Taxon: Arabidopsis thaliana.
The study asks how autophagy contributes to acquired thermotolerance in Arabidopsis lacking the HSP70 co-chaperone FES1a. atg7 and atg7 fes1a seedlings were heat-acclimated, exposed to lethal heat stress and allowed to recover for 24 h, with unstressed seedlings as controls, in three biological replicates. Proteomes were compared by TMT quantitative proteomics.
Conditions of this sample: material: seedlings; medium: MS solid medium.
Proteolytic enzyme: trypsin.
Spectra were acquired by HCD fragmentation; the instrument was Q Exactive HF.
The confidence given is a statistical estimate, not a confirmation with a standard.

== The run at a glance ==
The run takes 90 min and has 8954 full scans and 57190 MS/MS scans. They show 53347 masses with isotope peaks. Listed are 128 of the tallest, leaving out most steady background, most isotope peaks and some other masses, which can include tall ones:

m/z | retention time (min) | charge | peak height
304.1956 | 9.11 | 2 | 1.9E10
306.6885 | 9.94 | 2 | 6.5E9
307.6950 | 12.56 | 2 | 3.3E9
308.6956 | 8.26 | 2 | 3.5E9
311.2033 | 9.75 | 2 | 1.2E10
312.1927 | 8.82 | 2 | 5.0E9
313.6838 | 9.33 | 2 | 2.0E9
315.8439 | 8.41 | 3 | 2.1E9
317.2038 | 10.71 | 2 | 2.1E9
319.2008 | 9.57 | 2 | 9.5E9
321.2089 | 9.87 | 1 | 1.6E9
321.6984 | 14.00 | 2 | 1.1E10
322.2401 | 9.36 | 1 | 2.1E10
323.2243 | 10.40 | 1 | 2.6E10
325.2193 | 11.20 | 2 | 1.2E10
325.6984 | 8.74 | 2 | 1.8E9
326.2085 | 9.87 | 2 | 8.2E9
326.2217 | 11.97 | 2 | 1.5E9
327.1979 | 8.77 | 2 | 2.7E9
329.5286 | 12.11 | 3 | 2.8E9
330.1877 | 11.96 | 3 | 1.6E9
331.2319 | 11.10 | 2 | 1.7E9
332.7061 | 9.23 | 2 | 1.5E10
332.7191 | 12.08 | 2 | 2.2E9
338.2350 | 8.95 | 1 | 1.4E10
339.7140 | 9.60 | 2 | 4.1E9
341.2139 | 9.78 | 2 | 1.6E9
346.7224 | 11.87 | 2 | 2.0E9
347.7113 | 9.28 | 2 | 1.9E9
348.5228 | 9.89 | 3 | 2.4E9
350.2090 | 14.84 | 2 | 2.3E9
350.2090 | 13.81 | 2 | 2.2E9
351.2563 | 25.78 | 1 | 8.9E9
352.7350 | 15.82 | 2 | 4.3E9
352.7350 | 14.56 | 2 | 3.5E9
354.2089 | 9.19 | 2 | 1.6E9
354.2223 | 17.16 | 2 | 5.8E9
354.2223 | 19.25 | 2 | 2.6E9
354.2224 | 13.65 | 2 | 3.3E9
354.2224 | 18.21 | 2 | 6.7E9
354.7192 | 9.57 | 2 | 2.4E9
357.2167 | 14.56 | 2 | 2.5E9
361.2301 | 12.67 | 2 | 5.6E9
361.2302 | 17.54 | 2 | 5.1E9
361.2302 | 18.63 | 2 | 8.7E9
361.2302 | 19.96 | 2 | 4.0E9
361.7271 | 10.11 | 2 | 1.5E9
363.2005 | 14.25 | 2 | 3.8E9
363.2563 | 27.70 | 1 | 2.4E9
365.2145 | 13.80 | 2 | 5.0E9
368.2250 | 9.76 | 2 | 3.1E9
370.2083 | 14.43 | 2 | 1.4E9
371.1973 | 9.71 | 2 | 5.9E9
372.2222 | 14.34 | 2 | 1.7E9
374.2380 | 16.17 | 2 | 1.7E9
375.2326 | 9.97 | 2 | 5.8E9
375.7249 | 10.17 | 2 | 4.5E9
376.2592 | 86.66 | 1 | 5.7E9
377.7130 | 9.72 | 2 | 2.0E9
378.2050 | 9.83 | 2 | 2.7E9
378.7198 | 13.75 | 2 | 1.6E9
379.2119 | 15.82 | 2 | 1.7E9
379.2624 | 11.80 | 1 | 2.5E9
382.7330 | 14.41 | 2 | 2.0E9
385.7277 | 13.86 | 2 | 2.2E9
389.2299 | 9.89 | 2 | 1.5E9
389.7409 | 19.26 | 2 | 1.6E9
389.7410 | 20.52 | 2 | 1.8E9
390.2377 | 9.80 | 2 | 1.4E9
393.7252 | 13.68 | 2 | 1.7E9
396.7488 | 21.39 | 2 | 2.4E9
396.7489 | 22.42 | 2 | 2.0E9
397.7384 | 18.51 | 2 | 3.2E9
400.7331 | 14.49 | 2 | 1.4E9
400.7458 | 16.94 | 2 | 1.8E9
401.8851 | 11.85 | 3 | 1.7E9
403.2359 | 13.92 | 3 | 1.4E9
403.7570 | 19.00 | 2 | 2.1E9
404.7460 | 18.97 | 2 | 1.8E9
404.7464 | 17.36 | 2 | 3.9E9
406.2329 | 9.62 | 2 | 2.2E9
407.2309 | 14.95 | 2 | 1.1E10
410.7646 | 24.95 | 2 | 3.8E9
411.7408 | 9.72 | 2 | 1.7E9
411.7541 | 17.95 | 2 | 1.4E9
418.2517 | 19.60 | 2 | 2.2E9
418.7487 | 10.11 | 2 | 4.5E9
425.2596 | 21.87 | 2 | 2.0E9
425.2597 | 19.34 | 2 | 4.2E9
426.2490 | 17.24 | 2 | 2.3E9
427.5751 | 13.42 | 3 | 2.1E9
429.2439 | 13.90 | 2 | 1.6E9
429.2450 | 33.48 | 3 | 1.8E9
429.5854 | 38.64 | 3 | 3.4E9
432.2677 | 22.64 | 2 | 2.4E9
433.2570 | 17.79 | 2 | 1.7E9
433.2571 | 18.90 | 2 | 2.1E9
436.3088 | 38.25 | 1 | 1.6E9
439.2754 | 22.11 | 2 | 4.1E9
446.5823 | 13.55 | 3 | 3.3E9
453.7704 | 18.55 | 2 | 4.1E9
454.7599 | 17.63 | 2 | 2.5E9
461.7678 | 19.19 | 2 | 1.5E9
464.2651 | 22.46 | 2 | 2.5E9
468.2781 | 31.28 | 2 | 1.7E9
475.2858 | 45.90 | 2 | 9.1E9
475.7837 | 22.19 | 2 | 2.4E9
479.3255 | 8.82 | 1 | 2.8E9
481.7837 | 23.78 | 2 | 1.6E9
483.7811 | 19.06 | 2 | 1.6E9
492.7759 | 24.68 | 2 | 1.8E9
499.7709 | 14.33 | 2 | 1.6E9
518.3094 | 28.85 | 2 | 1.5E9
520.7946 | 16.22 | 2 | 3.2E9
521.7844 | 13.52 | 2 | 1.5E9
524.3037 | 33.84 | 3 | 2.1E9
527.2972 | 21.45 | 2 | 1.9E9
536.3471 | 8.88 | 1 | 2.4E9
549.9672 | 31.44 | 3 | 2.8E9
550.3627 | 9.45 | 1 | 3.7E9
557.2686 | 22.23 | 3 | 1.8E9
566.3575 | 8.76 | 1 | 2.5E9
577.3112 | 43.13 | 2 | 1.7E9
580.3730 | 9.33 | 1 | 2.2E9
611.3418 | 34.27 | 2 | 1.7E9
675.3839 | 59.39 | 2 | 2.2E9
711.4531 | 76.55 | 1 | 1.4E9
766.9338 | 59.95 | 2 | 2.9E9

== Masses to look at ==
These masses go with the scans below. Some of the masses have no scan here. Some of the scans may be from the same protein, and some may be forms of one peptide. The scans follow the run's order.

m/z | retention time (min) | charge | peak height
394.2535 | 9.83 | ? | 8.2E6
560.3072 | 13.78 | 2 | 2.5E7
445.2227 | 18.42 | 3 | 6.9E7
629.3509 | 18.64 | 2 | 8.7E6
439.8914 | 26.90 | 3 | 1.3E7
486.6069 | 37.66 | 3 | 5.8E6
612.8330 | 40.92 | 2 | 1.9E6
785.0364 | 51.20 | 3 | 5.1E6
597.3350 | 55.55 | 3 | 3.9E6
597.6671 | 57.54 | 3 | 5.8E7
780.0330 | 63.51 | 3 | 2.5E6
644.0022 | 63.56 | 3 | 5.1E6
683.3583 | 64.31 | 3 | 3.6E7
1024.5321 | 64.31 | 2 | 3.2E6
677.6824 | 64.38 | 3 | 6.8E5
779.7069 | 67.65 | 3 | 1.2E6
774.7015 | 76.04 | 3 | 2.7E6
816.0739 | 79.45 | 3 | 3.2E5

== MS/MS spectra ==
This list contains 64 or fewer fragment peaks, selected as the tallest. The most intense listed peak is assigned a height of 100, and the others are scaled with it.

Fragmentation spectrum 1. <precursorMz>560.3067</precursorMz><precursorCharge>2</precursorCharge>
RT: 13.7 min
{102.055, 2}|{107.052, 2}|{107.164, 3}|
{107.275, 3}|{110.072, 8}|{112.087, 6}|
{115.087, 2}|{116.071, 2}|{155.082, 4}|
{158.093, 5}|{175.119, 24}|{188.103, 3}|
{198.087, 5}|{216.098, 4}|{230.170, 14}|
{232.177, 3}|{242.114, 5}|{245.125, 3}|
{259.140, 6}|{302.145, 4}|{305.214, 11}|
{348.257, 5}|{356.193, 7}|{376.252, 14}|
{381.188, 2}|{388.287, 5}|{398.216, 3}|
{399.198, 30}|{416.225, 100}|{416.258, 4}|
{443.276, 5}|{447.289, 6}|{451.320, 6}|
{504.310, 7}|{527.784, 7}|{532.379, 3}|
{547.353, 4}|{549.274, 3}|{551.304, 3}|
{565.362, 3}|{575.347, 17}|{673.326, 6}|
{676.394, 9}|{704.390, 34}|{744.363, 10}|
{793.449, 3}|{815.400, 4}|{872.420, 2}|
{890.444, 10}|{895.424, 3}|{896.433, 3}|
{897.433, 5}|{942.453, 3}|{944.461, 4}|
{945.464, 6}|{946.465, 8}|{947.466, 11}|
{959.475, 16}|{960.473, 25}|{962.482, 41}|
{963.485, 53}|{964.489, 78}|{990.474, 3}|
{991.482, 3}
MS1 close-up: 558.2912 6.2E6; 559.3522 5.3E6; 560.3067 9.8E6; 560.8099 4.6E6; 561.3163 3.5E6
Peptide call: [TMTpro]-AAGAEPGSR
Assignment confidence: high, 99%
Protein: Long chain acyl-CoA synthetase 1 (LACS1, O22898)
Assignments: 175.119 [y1+] | 416.225 [y4+] | 673.326 [y7+] | 744.363 [y8+] | 376.252 [b1+] | 447.289 [b2+] | 504.310 [b3+] | 575.347 [b4+] | 704.390 [b5+] | 158.093 [y1-NH3+] | 245.125 [y2-NH3+] | 302.145 [y3-NH3+] | 398.216 [y4-H2O+] | 399.198 [y4-NH3+] | 348.257 [a1+] | 547.353 [a4+] | 676.394 [a5+] | 551.304 [precursor-H2O++] | 242.114 [int PGS] | 102.055 [imm. E] | 112.087 [imm. R-NH3] | 305.214 [intact tag]

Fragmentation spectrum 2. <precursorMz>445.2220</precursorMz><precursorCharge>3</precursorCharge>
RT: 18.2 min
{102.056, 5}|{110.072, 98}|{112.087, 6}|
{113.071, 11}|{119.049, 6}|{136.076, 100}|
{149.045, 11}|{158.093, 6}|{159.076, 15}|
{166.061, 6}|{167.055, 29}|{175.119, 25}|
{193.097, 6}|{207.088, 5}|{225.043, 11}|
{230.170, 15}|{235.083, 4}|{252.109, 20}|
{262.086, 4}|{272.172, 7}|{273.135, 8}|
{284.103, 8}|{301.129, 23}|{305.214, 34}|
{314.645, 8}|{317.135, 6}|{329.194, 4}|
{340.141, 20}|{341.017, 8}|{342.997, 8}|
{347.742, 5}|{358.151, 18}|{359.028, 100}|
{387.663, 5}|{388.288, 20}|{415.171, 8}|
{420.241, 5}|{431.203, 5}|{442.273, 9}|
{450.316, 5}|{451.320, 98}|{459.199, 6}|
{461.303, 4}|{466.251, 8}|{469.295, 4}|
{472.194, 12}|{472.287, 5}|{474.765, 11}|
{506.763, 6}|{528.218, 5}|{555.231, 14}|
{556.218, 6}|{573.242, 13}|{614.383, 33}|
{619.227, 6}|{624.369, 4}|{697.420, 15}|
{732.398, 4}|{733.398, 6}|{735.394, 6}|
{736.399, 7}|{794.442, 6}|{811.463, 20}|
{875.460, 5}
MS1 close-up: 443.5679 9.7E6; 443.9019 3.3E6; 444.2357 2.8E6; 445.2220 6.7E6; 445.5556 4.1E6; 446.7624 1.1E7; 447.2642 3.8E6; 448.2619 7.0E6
Peptide call: TGYHNM[Oxidation]YK[TMTpro]
Assignment confidence: high, 99%
Protein: Urease accessory protein G (AT9943_LOCUS8474, A0A7G2EHD2) (or a close relative)
Assignments: 451.320 [y1+] | 614.383 [y2+] | 875.460 [y4+] | 506.763 [y5++] | 159.076 [b2+] | 459.199 [b4+] | 573.242 [b5+] | 697.420 [y3-CH4SO+] | 811.463 [y4-CH4SO+] | 474.765 [y5-CH4SO++] | 555.231 [b5-H2O+] | 556.218 [b5-NH3+] | 431.203 [a4+] | 358.151 [int GYH] | 415.171 [int YHN] | 472.194 [int GYHN] | 110.072 [imm. H] | 136.076 [imm. Y] | 305.214 [intact tag]

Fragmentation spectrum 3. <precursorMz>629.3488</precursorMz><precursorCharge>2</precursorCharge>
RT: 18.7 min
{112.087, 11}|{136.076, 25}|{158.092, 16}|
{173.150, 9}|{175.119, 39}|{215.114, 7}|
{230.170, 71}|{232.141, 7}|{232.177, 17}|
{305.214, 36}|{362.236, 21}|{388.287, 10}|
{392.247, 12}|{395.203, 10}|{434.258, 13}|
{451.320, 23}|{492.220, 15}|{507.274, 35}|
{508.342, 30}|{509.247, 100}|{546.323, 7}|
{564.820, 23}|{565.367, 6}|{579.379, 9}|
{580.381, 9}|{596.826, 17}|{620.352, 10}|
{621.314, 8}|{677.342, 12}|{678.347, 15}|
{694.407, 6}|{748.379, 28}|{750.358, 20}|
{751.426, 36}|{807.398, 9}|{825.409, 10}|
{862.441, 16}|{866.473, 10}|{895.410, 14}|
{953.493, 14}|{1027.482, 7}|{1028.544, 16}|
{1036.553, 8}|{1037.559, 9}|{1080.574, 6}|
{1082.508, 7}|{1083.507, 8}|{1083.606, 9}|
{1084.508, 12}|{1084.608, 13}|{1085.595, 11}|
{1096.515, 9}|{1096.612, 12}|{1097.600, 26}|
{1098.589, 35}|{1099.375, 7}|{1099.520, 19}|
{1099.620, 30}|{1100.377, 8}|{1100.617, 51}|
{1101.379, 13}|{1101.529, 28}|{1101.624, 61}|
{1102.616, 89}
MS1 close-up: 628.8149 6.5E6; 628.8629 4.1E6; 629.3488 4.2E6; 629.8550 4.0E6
Peptide call: [TMTpro]-SDGGEGK[TMTpro]
Assignment confidence: fairly high, 90%
Protein: Urease accessory protein G (AT9943_LOCUS8474, A0A7G2EHD2)
Assignments: 451.320 [y1+] | 508.342 [y2+] | 694.407 [y4+] | 751.426 [y5+] | 392.247 [b1+] | 507.274 [b2+] | 621.314 [b4+] | 750.358 [b5+] | 305.214 [intact tag]

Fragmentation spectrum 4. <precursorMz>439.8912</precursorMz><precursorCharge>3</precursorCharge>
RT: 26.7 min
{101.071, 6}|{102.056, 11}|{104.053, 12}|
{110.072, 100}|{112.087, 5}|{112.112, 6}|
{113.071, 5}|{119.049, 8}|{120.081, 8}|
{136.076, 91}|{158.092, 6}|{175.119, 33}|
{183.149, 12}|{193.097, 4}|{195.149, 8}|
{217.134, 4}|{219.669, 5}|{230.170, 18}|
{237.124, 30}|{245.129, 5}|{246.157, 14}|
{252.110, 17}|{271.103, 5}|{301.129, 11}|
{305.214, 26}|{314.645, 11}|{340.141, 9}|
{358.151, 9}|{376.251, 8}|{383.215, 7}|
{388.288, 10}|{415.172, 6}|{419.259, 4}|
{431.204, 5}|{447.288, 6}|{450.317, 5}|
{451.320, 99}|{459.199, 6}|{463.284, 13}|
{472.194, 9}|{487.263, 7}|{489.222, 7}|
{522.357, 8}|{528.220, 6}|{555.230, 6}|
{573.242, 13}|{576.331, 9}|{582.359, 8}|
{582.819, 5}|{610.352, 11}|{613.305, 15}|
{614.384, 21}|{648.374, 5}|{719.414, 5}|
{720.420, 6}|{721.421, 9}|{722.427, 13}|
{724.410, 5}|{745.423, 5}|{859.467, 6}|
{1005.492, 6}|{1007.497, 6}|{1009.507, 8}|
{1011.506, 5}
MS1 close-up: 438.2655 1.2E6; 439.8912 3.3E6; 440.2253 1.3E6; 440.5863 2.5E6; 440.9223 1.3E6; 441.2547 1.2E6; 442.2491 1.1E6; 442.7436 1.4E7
Against scan 2, the neutral mass is about 15.99 Da lighter. Shared peaks include that scan's b4+, b5+, y1+ and y2+. Shifted by that mass: that scan's y4+ to 859.467.
Peptide call: TGYHNMYK[TMTpro]
Assignment confidence: fairly high, 95%
Protein: Urease accessory protein G (AT9943_LOCUS8474, A0A7G2EHD2) (or a close relative)
Assignments: 451.320 [y1+] | 614.384 [y2+] | 745.423 [y3+] | 859.467 [y4+] | 459.199 [b4+] | 573.242 [b5+] | 555.230 [b5-H2O+] | 431.204 [a4+] | 252.110 [int HN] | 301.129 [int YH] | 358.151 [int GYH] | 415.172 [int YHN] | 472.194 [int GYHN] | 104.053 [imm. M] | 110.072 [imm. H] | 136.076 [imm. Y] | 305.214 [intact tag]

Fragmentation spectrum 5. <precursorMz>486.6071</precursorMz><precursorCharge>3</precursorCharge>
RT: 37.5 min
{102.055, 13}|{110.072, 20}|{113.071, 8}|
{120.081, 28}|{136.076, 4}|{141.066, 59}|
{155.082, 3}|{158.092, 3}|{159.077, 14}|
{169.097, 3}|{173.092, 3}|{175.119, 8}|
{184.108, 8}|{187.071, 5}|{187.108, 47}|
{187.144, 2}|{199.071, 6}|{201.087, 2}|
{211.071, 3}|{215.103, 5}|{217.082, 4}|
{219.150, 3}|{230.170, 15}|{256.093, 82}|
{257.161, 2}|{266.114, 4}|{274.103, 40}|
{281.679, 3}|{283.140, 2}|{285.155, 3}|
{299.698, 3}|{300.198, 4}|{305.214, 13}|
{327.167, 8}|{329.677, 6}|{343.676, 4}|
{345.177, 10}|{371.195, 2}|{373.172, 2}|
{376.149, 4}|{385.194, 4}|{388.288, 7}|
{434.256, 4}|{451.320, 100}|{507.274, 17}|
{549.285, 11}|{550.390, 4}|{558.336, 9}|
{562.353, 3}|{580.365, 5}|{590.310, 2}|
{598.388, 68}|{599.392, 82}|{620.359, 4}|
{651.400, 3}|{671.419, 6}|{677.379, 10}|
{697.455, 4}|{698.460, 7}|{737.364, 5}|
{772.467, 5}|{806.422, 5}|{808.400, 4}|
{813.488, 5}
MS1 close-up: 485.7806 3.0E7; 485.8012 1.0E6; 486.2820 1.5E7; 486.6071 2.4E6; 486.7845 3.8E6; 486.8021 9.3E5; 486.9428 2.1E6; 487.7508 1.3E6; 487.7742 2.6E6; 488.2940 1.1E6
Peptide call: [TMTpro]-EDHTIGNIVR
Assignment confidence: fairly high, 85%
Other possibilities: [TMTpro]-SDLGEAEK[TMTpro] isolated at M+1 (very low, 5%)
The evidence is split between these peptides.
Protein: DNA-directed RNA polymerases II, IV and V subunit 11 (NRPB11, Q38859)
Assignments for the first candidate: 175.119 [y1+] | 558.336 [y5+] | 671.419 [y6+] | 772.467 [y7+] | 434.256 [b1+] | 549.285 [b2+] | 343.676 [b3++] | 158.092 [y1-NH3+] | 257.161 [y2-NH3+] | 385.194 [b4-H2O++] | 102.055 [imm. E] | 110.072 [imm. H] | 305.214 [intact tag]

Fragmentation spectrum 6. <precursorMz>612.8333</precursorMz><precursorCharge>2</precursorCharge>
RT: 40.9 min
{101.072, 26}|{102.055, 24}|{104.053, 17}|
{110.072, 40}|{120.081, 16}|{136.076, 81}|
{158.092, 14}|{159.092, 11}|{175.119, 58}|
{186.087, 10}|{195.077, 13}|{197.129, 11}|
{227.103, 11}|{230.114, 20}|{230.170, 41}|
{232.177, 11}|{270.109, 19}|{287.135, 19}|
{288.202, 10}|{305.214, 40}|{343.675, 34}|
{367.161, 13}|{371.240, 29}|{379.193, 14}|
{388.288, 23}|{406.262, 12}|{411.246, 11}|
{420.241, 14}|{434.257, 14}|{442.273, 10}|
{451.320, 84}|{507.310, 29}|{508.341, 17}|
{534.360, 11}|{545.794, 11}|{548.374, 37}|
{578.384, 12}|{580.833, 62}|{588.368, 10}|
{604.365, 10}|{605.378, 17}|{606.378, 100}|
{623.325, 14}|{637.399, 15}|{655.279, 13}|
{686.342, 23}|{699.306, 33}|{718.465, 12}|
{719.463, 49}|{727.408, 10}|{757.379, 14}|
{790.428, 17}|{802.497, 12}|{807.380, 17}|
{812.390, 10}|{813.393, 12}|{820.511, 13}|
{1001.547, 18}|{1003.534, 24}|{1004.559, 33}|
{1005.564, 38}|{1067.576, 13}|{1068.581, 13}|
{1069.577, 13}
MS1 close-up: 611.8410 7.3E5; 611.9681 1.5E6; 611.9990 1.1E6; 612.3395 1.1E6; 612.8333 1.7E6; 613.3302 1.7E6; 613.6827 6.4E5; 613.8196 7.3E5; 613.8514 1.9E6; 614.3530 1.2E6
Peptide call: [TMTpro]-ELQDM[Oxidation]LR
Assignment confidence: low, 45%
Other possibilities: [TMTpro]-ELQDM[Oxidation]IR (low, 45%)
I/L variants: identical fragment masses.
Protein: WD40 repeat-containing protein HOS15 (HOS15, Q9FN19)
Assignments for the first candidate: 175.119 [y1+] | 288.202 [y2+] | 434.257 [b1+] | 790.428 [b4+] | 158.092 [y1-NH3+] | 371.240 [y3-CH4SO+] | 727.408 [y6-CH4SO+] | 406.262 [a1+] | 580.833 [precursor-CH4SO++] | 101.072 [imm. Q] | 102.055 [imm. E] | 104.053 [imm. M] | 305.214 [intact tag]

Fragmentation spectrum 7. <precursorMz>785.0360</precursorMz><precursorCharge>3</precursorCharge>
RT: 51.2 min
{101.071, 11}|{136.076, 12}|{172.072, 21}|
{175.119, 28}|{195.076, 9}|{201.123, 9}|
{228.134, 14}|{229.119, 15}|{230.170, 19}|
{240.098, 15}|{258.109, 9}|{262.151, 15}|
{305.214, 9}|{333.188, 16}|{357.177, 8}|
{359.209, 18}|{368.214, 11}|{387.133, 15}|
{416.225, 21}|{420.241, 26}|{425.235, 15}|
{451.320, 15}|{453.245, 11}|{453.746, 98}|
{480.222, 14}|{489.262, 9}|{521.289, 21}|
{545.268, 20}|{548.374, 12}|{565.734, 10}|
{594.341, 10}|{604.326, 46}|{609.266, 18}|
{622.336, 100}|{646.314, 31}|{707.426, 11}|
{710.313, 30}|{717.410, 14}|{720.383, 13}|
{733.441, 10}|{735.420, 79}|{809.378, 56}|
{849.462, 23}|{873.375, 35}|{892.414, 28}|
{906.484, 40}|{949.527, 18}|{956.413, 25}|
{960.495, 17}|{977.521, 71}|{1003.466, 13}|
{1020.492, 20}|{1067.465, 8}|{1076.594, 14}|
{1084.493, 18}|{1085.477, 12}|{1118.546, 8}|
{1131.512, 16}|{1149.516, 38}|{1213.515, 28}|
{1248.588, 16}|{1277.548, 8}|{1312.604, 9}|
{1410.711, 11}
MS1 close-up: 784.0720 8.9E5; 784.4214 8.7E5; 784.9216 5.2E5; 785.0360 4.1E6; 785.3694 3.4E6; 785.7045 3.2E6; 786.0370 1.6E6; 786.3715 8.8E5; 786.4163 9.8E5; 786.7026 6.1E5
Peptide call: [TMTpro]-DTTLNGAVEQM[Oxidation]YTEM[Oxidation]ASR
Assignment confidence: high, 99%
Protein: Urease accessory protein G (AT9943_LOCUS8474, A0A7G2EHD2) (or a close relative)
Assignments: 175.119 [y1+] | 262.151 [y2+] | 333.188 [y3+] | 480.222 [y4+] | 609.266 [y5+] | 710.313 [y6+] | 873.375 [y7+] | 420.241 [b1+] | 521.289 [b2+] | 622.336 [b3+] | 735.420 [b4+] | 849.462 [b5+] | 906.484 [b6+] | 977.521 [b7+] | 1076.594 [b8+] | 416.225 [y4-CH4SO+] | 545.268 [y5-CH4SO+] | 646.314 [y6-CH4SO+] | 809.378 [y7-CH4SO+] | 956.413 [y8-CH4SO+] | 565.734 [y9-H2O++] | 1213.515 [y10-CH4SO+] | 604.326 [b3-H2O+] | 717.410 [b4-H2O+] | 960.495 [b7-NH3+] | 594.341 [a3+] | 707.426 [a4+] | 949.527 [a7+] | 172.072 [int NG] | 201.123 [int VE-CO] | 228.134 [int LN] | 229.119 [int VE] | 240.098 [int EQ-H2O] | 258.109 [int EQ] | 357.177 [int VEQ] | 101.071 [imm. Q] | 136.076 [imm. Y] | 305.214 [intact tag]

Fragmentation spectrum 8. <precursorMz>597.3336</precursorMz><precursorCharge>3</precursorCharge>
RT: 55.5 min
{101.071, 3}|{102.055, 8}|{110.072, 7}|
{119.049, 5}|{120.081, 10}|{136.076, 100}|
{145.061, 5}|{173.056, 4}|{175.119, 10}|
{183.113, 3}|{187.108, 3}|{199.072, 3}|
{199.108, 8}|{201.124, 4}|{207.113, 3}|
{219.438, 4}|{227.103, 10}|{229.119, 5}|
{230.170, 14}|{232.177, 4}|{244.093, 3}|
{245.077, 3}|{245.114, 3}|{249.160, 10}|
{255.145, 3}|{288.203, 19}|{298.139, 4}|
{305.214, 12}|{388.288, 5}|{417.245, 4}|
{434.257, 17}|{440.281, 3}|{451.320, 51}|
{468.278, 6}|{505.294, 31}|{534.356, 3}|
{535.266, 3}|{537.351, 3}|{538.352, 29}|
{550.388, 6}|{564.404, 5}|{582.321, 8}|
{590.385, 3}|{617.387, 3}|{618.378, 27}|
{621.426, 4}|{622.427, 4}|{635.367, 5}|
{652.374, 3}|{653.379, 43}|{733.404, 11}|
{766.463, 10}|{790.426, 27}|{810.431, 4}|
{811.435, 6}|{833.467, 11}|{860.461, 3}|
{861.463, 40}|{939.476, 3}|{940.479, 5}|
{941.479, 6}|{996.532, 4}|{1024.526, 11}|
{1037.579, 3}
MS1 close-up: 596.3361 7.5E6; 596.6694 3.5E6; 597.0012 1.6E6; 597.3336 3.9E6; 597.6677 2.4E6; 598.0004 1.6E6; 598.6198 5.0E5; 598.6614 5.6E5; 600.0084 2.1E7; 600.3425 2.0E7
Peptide call: [TMTpro]-EAIDGAYIDSK[TMTpro]
Assignment confidence: high, 99%
Protein: Small ribosomal subunit protein uS17x (RPS11C, P42733)
Assignments: 451.320 [y1+] | 538.352 [y2+] | 653.379 [y3+] | 766.463 [y4+] | 434.257 [b1+] | 505.294 [b2+] | 618.378 [b3+] | 733.404 [b4+] | 790.426 [b5+] | 861.463 [b6+] | 1024.526 [b7+] | 635.367 [y3-H2O+] | 590.385 [a3+] | 833.467 [a6+] | 996.532 [a7+] | 145.061 [int DG-CO] | 173.056 [int DG] | 201.124 [int ID-CO] | 229.119 [int ID] | 244.093 [int DGA] | 102.055 [imm. E] | 136.076 [imm. Y] | 305.214 [intact tag]

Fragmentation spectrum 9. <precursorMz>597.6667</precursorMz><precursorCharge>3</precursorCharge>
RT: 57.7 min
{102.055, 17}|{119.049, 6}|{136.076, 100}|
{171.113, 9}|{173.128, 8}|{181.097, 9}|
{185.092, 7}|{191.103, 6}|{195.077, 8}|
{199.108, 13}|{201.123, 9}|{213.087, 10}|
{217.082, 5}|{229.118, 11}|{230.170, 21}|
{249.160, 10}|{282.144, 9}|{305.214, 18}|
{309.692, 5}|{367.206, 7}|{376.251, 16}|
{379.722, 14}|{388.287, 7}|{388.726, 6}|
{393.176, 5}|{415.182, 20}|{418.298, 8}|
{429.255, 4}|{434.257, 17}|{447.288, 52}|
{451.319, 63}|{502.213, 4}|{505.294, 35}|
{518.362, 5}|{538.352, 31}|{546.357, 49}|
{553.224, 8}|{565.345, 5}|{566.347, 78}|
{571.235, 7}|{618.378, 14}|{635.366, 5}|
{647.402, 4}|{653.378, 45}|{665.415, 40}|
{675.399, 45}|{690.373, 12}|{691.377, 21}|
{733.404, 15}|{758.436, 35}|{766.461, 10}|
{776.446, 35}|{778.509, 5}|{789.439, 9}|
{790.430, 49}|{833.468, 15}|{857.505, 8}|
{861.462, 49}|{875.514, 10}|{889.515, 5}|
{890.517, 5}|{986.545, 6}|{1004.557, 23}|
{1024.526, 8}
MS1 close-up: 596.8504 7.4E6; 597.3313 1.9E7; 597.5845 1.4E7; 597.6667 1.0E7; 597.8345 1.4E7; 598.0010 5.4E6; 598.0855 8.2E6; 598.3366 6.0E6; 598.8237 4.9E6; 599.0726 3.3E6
Peptide call: [TMTpro]-EAIDGAYIDSK[TMTpro] isolated at M+1
Assignment confidence: high, 99%
Protein: Small ribosomal subunit protein uS17x (RPS11C, P42733)
Assignments: 451.319 [y1+] | 538.352 [y2+] | 653.378 [y3+] | 766.461 [y4+] | 434.257 [b1+] | 505.294 [b2+] | 618.378 [b3+] | 733.404 [b4+] | 790.430 [b5+] | 861.462 [b6+] | 1024.526 [b7+] | 635.366 [y3-H2O+] | 833.468 [a6+] | 102.055 [imm. E] | 136.076 [imm. Y] | 305.214 [intact tag]

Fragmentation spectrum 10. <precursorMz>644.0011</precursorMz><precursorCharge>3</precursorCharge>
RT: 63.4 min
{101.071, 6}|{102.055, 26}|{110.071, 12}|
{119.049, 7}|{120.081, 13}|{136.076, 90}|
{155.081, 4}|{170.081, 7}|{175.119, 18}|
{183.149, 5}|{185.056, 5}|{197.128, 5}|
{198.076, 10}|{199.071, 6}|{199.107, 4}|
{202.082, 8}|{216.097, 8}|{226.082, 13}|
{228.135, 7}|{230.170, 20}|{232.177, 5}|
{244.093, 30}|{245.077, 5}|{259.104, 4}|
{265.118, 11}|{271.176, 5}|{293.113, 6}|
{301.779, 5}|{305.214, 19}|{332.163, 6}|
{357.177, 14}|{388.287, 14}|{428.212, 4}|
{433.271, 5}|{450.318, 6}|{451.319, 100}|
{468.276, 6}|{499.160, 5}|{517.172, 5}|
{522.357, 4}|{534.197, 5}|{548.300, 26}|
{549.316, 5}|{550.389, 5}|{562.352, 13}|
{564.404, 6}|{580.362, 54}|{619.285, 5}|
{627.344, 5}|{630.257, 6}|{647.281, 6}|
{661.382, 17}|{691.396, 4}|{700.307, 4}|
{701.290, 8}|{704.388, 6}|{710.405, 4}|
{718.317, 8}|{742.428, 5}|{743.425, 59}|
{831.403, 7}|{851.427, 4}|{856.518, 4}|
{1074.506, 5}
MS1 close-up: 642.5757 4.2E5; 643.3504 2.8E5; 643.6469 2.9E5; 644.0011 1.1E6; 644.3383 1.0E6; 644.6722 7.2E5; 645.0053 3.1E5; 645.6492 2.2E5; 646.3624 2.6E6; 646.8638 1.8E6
Peptide call: SNGQM[Oxidation]LAINEIYEK[TMTpro]
Assignment confidence: high, 99%
Protein: Urease accessory protein G (AT9943_LOCUS8474, A0A7G2EHD2)
Assignments: 451.319 [y1+] | 580.362 [y2+] | 743.425 [y3+] | 856.518 [y4+] | 202.082 [b2+] | 259.104 [b3+] | 534.197 [b5+] | 647.281 [b6+] | 718.317 [b7+] | 831.403 [b8+] | 562.352 [y2-H2O+] | 185.056 [b2-NH3+] | 517.172 [b5-NH3+] | 630.257 [b6-NH3+] | 700.307 [b7-H2O+] | 701.290 [b7-NH3+] | 619.285 [a6+] | 216.097 [int NE-CO] | 226.082 [int NE-H2O] | 228.135 [int IN] | 244.093 [int NE] | 265.118 [int YE-CO] | 293.113 [int YE] | 332.163 [int M[Oxidation]LA] | 357.177 [int INE] | 428.212 [int AINE] | 101.071 [imm. Q] | 102.055 [imm. E] | 136.076 [imm. Y] | 305.214 [intact tag]

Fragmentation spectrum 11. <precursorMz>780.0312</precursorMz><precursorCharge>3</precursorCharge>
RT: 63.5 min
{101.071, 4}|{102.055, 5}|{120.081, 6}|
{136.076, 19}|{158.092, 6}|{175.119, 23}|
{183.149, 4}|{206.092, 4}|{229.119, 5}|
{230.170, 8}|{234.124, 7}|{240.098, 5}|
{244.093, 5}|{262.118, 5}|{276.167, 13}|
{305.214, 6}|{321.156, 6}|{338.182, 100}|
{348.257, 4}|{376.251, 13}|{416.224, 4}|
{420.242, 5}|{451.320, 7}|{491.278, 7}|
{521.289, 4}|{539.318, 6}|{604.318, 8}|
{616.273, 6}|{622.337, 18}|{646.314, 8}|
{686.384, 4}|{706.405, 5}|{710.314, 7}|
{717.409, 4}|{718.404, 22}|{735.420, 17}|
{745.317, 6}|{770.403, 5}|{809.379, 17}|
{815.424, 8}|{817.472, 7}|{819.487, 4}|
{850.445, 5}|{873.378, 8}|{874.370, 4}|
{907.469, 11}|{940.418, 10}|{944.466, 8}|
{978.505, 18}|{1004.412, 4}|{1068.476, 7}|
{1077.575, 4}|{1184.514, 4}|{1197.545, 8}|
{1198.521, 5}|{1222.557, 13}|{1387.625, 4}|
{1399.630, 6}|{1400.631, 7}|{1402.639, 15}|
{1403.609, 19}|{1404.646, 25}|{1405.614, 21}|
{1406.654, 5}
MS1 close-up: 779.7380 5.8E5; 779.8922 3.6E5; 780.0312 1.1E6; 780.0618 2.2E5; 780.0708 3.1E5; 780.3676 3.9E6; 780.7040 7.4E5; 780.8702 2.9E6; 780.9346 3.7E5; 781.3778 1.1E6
Compared with scan 7, this peptide measures about 15.01 Da lighter. Shared peaks include scan 7's b1+, b2+, b3+, b4+, y1+, y6+ and y7+.
Peptide call: [TMTpro]-DTTLN[Deamidated]GAVEQMYTEM[Oxidation]ASR
Assignment confidence: high, 99%
Protein: Urease accessory protein G (AT9943_LOCUS8474, A0A7G2EHD2) (or a close relative)
Assignments: 175.119 [y1+] | 710.314 [y6+] | 873.378 [y7+] | 1004.412 [y8+] | 420.242 [b1+] | 521.289 [b2+] | 622.337 [b3+] | 735.420 [b4+] | 850.445 [b5+] | 907.469 [b6+] | 978.505 [b7+] | 1077.575 [b8+] | 158.092 [y1-NH3+] | 416.224 [y4-CH4SO+] | 646.314 [y6-CH4SO+] | 809.379 [y7-CH4SO+] | 940.418 [y8-CH4SO+] | 1068.476 [y9-CH4SO+] | 717.409 [b4-H2O+] | 244.093 [int N[Deamidated]GA] | 101.071 [imm. Q] | 102.055 [imm. E] | 136.076 [imm. Y] | 305.214 [intact tag]

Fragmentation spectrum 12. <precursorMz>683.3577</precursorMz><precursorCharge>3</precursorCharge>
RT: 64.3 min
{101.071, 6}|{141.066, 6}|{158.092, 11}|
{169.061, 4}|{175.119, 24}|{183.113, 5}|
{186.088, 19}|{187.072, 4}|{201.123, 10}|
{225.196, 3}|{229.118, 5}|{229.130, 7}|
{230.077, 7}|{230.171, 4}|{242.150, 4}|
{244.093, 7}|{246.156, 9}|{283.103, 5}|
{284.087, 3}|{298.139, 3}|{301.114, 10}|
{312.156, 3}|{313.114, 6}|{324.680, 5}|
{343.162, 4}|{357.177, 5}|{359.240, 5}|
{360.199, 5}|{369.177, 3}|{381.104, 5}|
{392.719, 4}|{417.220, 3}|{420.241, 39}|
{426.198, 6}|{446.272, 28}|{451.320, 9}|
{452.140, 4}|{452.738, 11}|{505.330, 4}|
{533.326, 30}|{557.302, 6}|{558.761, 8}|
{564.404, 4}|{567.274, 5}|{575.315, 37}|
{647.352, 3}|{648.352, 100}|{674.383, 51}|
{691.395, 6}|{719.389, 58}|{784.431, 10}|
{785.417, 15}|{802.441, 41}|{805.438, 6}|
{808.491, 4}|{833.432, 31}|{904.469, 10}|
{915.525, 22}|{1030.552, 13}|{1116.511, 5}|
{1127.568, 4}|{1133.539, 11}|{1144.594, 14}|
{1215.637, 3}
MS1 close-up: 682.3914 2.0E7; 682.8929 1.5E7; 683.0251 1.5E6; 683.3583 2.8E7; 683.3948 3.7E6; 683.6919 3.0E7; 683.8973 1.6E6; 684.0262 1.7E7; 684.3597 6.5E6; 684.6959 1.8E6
Peptide call: [TMTpro]-DIDANANDLQVESLAR
Assignment confidence: high, 99%
Protein: Cysteine proteinase inhibitor 1 (CYS1, Q945Q1)
Assignments: 175.119 [y1+] | 246.156 [y2+] | 359.240 [y3+] | 446.272 [y4+] | 575.315 [y5+] | 674.383 [y6+] | 802.441 [y7+] | 915.525 [y8+] | 1030.552 [y9+] | 1144.594 [y10+] | 1215.637 [y11+] | 420.241 [b1+] | 533.326 [b2+] | 648.352 [b3+] | 719.389 [b4+] | 833.432 [b5+] | 904.469 [b6+] | 1133.539 [b8+] | 158.092 [y1-NH3+] | 229.130 [y2-NH3+] | 557.302 [y5-H2O+] | 784.431 [y7-H2O+] | 785.417 [y7-NH3+] | 392.719 [y7-H2O++] | 1127.568 [y10-NH3+] | 1116.511 [b8-NH3+] | 505.330 [a2+] | 691.395 [a4+] | 805.438 [a5+] | 183.113 [int SL-H2O] | 186.088 [int AN] | 187.072 [int DA] | 201.123 [int SL] | 229.118 [int ID] | 230.077 [int ND] | 242.150 [int LQ] | 301.114 [int DAN] | 343.162 [int NDL] | 357.177 [int DLQ] | 101.071 [imm. Q]

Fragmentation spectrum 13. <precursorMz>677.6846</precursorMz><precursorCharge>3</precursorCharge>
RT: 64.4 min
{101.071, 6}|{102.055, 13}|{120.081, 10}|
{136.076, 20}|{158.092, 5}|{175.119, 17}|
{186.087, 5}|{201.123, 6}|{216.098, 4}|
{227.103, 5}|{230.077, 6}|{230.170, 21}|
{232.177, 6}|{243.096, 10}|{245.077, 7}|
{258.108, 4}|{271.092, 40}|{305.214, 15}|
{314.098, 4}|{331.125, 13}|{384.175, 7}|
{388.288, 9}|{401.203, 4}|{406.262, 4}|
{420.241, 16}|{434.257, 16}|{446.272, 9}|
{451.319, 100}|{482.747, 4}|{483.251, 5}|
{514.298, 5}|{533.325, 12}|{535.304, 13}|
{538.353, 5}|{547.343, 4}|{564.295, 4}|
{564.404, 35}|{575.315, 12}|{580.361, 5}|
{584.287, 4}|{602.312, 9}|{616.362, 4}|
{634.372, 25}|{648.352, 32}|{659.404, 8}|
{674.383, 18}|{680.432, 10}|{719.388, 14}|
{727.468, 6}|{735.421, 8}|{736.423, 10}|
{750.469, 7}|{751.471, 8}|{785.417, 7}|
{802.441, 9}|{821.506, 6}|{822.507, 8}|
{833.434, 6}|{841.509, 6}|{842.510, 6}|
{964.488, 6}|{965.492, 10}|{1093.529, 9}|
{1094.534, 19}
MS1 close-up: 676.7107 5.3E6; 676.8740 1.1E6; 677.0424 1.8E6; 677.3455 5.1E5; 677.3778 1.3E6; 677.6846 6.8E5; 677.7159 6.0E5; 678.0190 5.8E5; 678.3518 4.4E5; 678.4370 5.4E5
Compared with scan 12, the neutral mass is about 17.02 Da lighter. The peaks in common include that scan's b3+, b4+, b5+, y1+, y4+, y5+, y6+ and y7+.
Peptide call: [TMTpro]-DIDANAN[Ammonia-loss]DLQVESLAR
Assignment confidence: medium, 65%
Protein: Cysteine proteinase inhibitor 1 (CYS1, Q945Q1), if the peptide is right
Assignments: 175.119 [y1+] | 446.272 [y4+] | 575.315 [y5+] | 674.383 [y6+] | 802.441 [y7+] | 420.241 [b1+] | 533.325 [b2+] | 648.352 [b3+] | 719.388 [b4+] | 833.434 [b5+] | 158.092 [y1-NH3+] | 785.417 [y7-NH3+] | 401.203 [int ESLA] | 101.071 [imm. Q] | 102.055 [imm. E] | 305.214 [intact tag]

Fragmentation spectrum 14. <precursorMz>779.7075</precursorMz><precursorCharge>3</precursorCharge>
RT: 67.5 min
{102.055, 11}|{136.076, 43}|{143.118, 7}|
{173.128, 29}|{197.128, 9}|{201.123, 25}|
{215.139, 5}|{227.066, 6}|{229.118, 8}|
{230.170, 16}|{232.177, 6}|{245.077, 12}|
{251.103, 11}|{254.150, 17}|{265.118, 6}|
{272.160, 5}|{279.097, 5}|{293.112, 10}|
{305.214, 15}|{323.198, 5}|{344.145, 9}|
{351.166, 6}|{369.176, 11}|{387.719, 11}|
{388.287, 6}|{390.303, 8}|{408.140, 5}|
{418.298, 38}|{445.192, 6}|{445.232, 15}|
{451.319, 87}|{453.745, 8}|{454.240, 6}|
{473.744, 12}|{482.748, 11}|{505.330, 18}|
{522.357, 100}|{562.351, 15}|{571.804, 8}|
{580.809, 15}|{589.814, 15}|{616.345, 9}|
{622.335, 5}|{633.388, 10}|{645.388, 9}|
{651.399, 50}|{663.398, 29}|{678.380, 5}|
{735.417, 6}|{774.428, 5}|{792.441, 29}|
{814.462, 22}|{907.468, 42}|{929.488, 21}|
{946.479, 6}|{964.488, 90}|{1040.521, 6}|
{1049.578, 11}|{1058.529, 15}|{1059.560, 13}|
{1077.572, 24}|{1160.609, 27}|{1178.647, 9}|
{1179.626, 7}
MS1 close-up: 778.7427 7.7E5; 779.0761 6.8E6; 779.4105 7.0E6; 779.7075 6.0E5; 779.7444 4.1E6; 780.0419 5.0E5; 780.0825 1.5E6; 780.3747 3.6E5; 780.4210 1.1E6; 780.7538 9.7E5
Peptide call: [TMTpro]-DTTLNGAVEQM[Oxidation]YTEMASR
Assignment confidence: low, 40%
Other possibilities: [TMTpro]-DTTLNGAVEQMYTEM[Oxidation]ASR (very low, 20%)
The peaks do not settle the modification site.
Protein: Urease accessory protein G (AT9943_LOCUS8474, A0A7G2EHD2) (or a close relative), if the peptide is right
Assignments for the first candidate: 622.335 [b3+] | 735.417 [b4+] | 1059.560 [b8-NH3+] | 102.055 [imm. E] | 136.076 [imm. Y] | 305.214 [intact tag]
Apparently also in the isolation window: [TMTpro]-LSGTEDGLTVEDYEAK[TMTpro], 3+, precursor 779.08. Ions: 451.319 [y1+] | 505.330 [b2+] | 522.357 [y2+] | 562.351 [b3+] | 651.399 [y3+] | 663.398 [b4+] | 792.441 [b5+] | 814.462 [y4+] | 907.468 [b6+] | 929.488 [y5+] | 964.488 [b7+] | 1058.529 [y6+] | 1077.572 [b8+]

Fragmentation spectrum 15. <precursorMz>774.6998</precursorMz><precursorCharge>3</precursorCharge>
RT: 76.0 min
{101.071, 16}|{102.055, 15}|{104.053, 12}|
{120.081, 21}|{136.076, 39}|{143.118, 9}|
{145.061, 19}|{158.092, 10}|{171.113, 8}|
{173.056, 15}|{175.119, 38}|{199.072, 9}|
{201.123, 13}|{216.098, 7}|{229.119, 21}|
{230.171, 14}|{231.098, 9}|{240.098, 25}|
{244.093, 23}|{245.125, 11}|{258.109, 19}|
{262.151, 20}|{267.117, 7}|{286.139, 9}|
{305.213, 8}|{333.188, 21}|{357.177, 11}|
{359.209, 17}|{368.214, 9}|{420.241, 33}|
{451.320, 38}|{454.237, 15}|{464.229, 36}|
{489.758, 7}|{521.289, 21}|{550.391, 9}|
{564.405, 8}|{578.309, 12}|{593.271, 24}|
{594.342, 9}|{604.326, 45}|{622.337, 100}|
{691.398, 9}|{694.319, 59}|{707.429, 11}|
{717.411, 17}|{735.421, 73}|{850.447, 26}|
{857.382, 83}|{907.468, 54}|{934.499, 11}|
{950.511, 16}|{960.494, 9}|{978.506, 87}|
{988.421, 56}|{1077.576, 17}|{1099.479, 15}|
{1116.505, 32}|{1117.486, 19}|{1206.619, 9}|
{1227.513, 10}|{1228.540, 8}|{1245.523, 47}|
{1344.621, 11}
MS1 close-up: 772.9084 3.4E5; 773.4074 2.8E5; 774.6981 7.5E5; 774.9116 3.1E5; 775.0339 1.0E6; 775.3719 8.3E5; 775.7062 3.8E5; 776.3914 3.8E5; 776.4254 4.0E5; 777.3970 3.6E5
Compared with scan 11, this peptide measures about 15.99 Da lighter. The peaks in common include scan 11's b2+, b3+, b4+, b5+, b6+, b7+, b8+ and y1+. Moved by the same mass: that scan's y6+ to 694.319, y7+ to 857.382, y8+ to 988.421.
Peptide call: [TMTpro]-DTTLN[Deamidated]GAVEQMYTEMASR
Assignment confidence: high, 99%
Protein: Urease accessory protein G (AT9943_LOCUS8474, A0A7G2EHD2) (or a close relative)
Assignments: 175.119 [y1+] | 262.151 [y2+] | 333.188 [y3+] | 464.229 [y4+] | 593.271 [y5+] | 694.319 [y6+] | 857.382 [y7+] | 988.421 [y8+] | 1245.523 [y10+] | 420.241 [b1+] | 521.289 [b2+] | 622.337 [b3+] | 735.421 [b4+] | 850.447 [b5+] | 907.468 [b6+] | 978.506 [b7+] | 1077.576 [b8+] | 1206.619 [b9+] | 158.092 [y1-NH3+] | 245.125 [y2-NH3+] | 1227.513 [y10-H2O+] | 604.326 [b3-H2O+] | 717.411 [b4-H2O+] | 960.494 [b7-H2O+] | 594.342 [a3+] | 707.429 [a4+] | 950.511 [a7+] | 143.118 [int AV-CO] | 145.061 [int N[Deamidated]G-CO] | 171.113 [int AV] | 173.056 [int N[Deamidated]G] | 201.123 [int LN[Deamidated]-CO] | 229.119 [int LN[Deamidated]] | 231.098 [int TE] | 240.098 [int EQ-H2O] | 244.093 [int N[Deamidated]GA] | 258.109 [int EQ] | 286.139 [int LN[Deamidated]G] | 357.177 [int VEQ] | 101.071 [imm. Q] | 102.055 [imm. E] | 104.053 [imm. M] | 136.076 [imm. Y] | 305.213 [intact tag]

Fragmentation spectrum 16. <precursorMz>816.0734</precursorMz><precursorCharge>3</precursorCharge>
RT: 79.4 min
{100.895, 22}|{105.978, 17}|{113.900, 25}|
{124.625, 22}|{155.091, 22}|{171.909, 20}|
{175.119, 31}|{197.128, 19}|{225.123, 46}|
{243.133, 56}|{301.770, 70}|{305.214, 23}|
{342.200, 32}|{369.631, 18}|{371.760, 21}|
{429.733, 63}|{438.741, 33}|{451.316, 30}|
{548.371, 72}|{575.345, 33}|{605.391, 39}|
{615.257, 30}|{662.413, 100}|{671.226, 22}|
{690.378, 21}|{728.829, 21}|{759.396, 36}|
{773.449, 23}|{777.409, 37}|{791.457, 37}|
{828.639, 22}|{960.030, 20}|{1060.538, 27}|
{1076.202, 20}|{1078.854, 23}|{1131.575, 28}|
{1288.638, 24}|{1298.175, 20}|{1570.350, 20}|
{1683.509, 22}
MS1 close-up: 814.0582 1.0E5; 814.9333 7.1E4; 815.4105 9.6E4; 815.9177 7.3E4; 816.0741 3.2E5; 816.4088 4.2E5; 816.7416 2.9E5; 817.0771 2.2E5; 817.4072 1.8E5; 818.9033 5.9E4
Peptide call: unassigned

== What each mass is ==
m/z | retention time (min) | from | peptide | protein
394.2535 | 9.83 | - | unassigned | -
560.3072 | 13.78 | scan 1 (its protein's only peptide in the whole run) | [TMTpro]-AAGAEPGSR | LACS1 (rests on one peptide)
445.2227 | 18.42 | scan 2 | TGYHNM[Oxidation]YK[TMTpro] | Urease accessory protein G (A0A7G2EHD2) (or a close relative)
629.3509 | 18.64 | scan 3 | [TMTpro]-SDGGEGK[TMTpro] | Urease accessory protein G (A0A7G2EHD2)
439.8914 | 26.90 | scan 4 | TGYHNMYK[TMTpro] | Urease accessory protein G (A0A7G2EHD2) (or a close relative)
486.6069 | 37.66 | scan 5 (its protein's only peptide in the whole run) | [TMTpro]-EDHTIGNIVR | NRPB11 (rests on one peptide)
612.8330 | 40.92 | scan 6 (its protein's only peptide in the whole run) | [TMTpro]-ELQDM[Oxidation]LR (I or L uncertain) | HOS15 (rests on one peptide)
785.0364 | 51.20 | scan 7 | [TMTpro]-DTTLNGAVEQM[Oxidation]YTEM[Oxidation]ASR | Urease accessory protein G (A0A7G2EHD2) (or a close relative)
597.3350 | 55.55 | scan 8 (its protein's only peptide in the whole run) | [TMTpro]-EAIDGAYIDSK[TMTpro] | RPS11C (rests on one peptide)
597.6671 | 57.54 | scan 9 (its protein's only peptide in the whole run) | [TMTpro]-EAIDGAYIDSK[TMTpro] isolated at M+1 | RPS11C (rests on one peptide)
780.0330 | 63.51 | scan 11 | [TMTpro]-DTTLN[Deamidated]GAVEQMYTEM[Oxidation]ASR | Urease accessory protein G (A0A7G2EHD2) (or a close relative)
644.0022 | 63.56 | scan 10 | SNGQM[Oxidation]LAINEIYEK[TMTpro] | Urease accessory protein G (A0A7G2EHD2)
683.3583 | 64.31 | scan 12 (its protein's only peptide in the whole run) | [TMTpro]-DIDANANDLQVESLAR | CYS1 (rests on one peptide)
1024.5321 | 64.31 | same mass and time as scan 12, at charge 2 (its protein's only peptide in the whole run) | [TMTpro]-DIDANANDLQVESLAR | CYS1 (rests on one peptide)
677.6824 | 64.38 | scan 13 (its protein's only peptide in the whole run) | [TMTpro]-DIDANAN[Ammonia-loss]DLQVESLAR (uncertain) | CYS1, if the peptide is right (rests on one peptide)
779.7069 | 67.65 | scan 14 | [TMTpro]-DTTLNGAVEQM[Oxidation]YTEMASR (only a guess) | Urease accessory protein G (A0A7G2EHD2) (or a close relative), if the peptide is right
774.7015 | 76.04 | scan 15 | [TMTpro]-DTTLN[Deamidated]GAVEQMYTEMASR | Urease accessory protein G (A0A7G2EHD2) (or a close relative)
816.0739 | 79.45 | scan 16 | unassigned | -

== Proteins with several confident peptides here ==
- Scans 2, 3, 4, 7, 10, 11 and 15: 4 peptides of Urease accessory protein G (AT9943_LOCUS8474, A0A7G2EHD2). These scans cover residues 56-69, 87-94, 98-115 and 180-186 of its 435 residues. 2 of the peptides could also come from a close relative. Scan 14 may belong here too.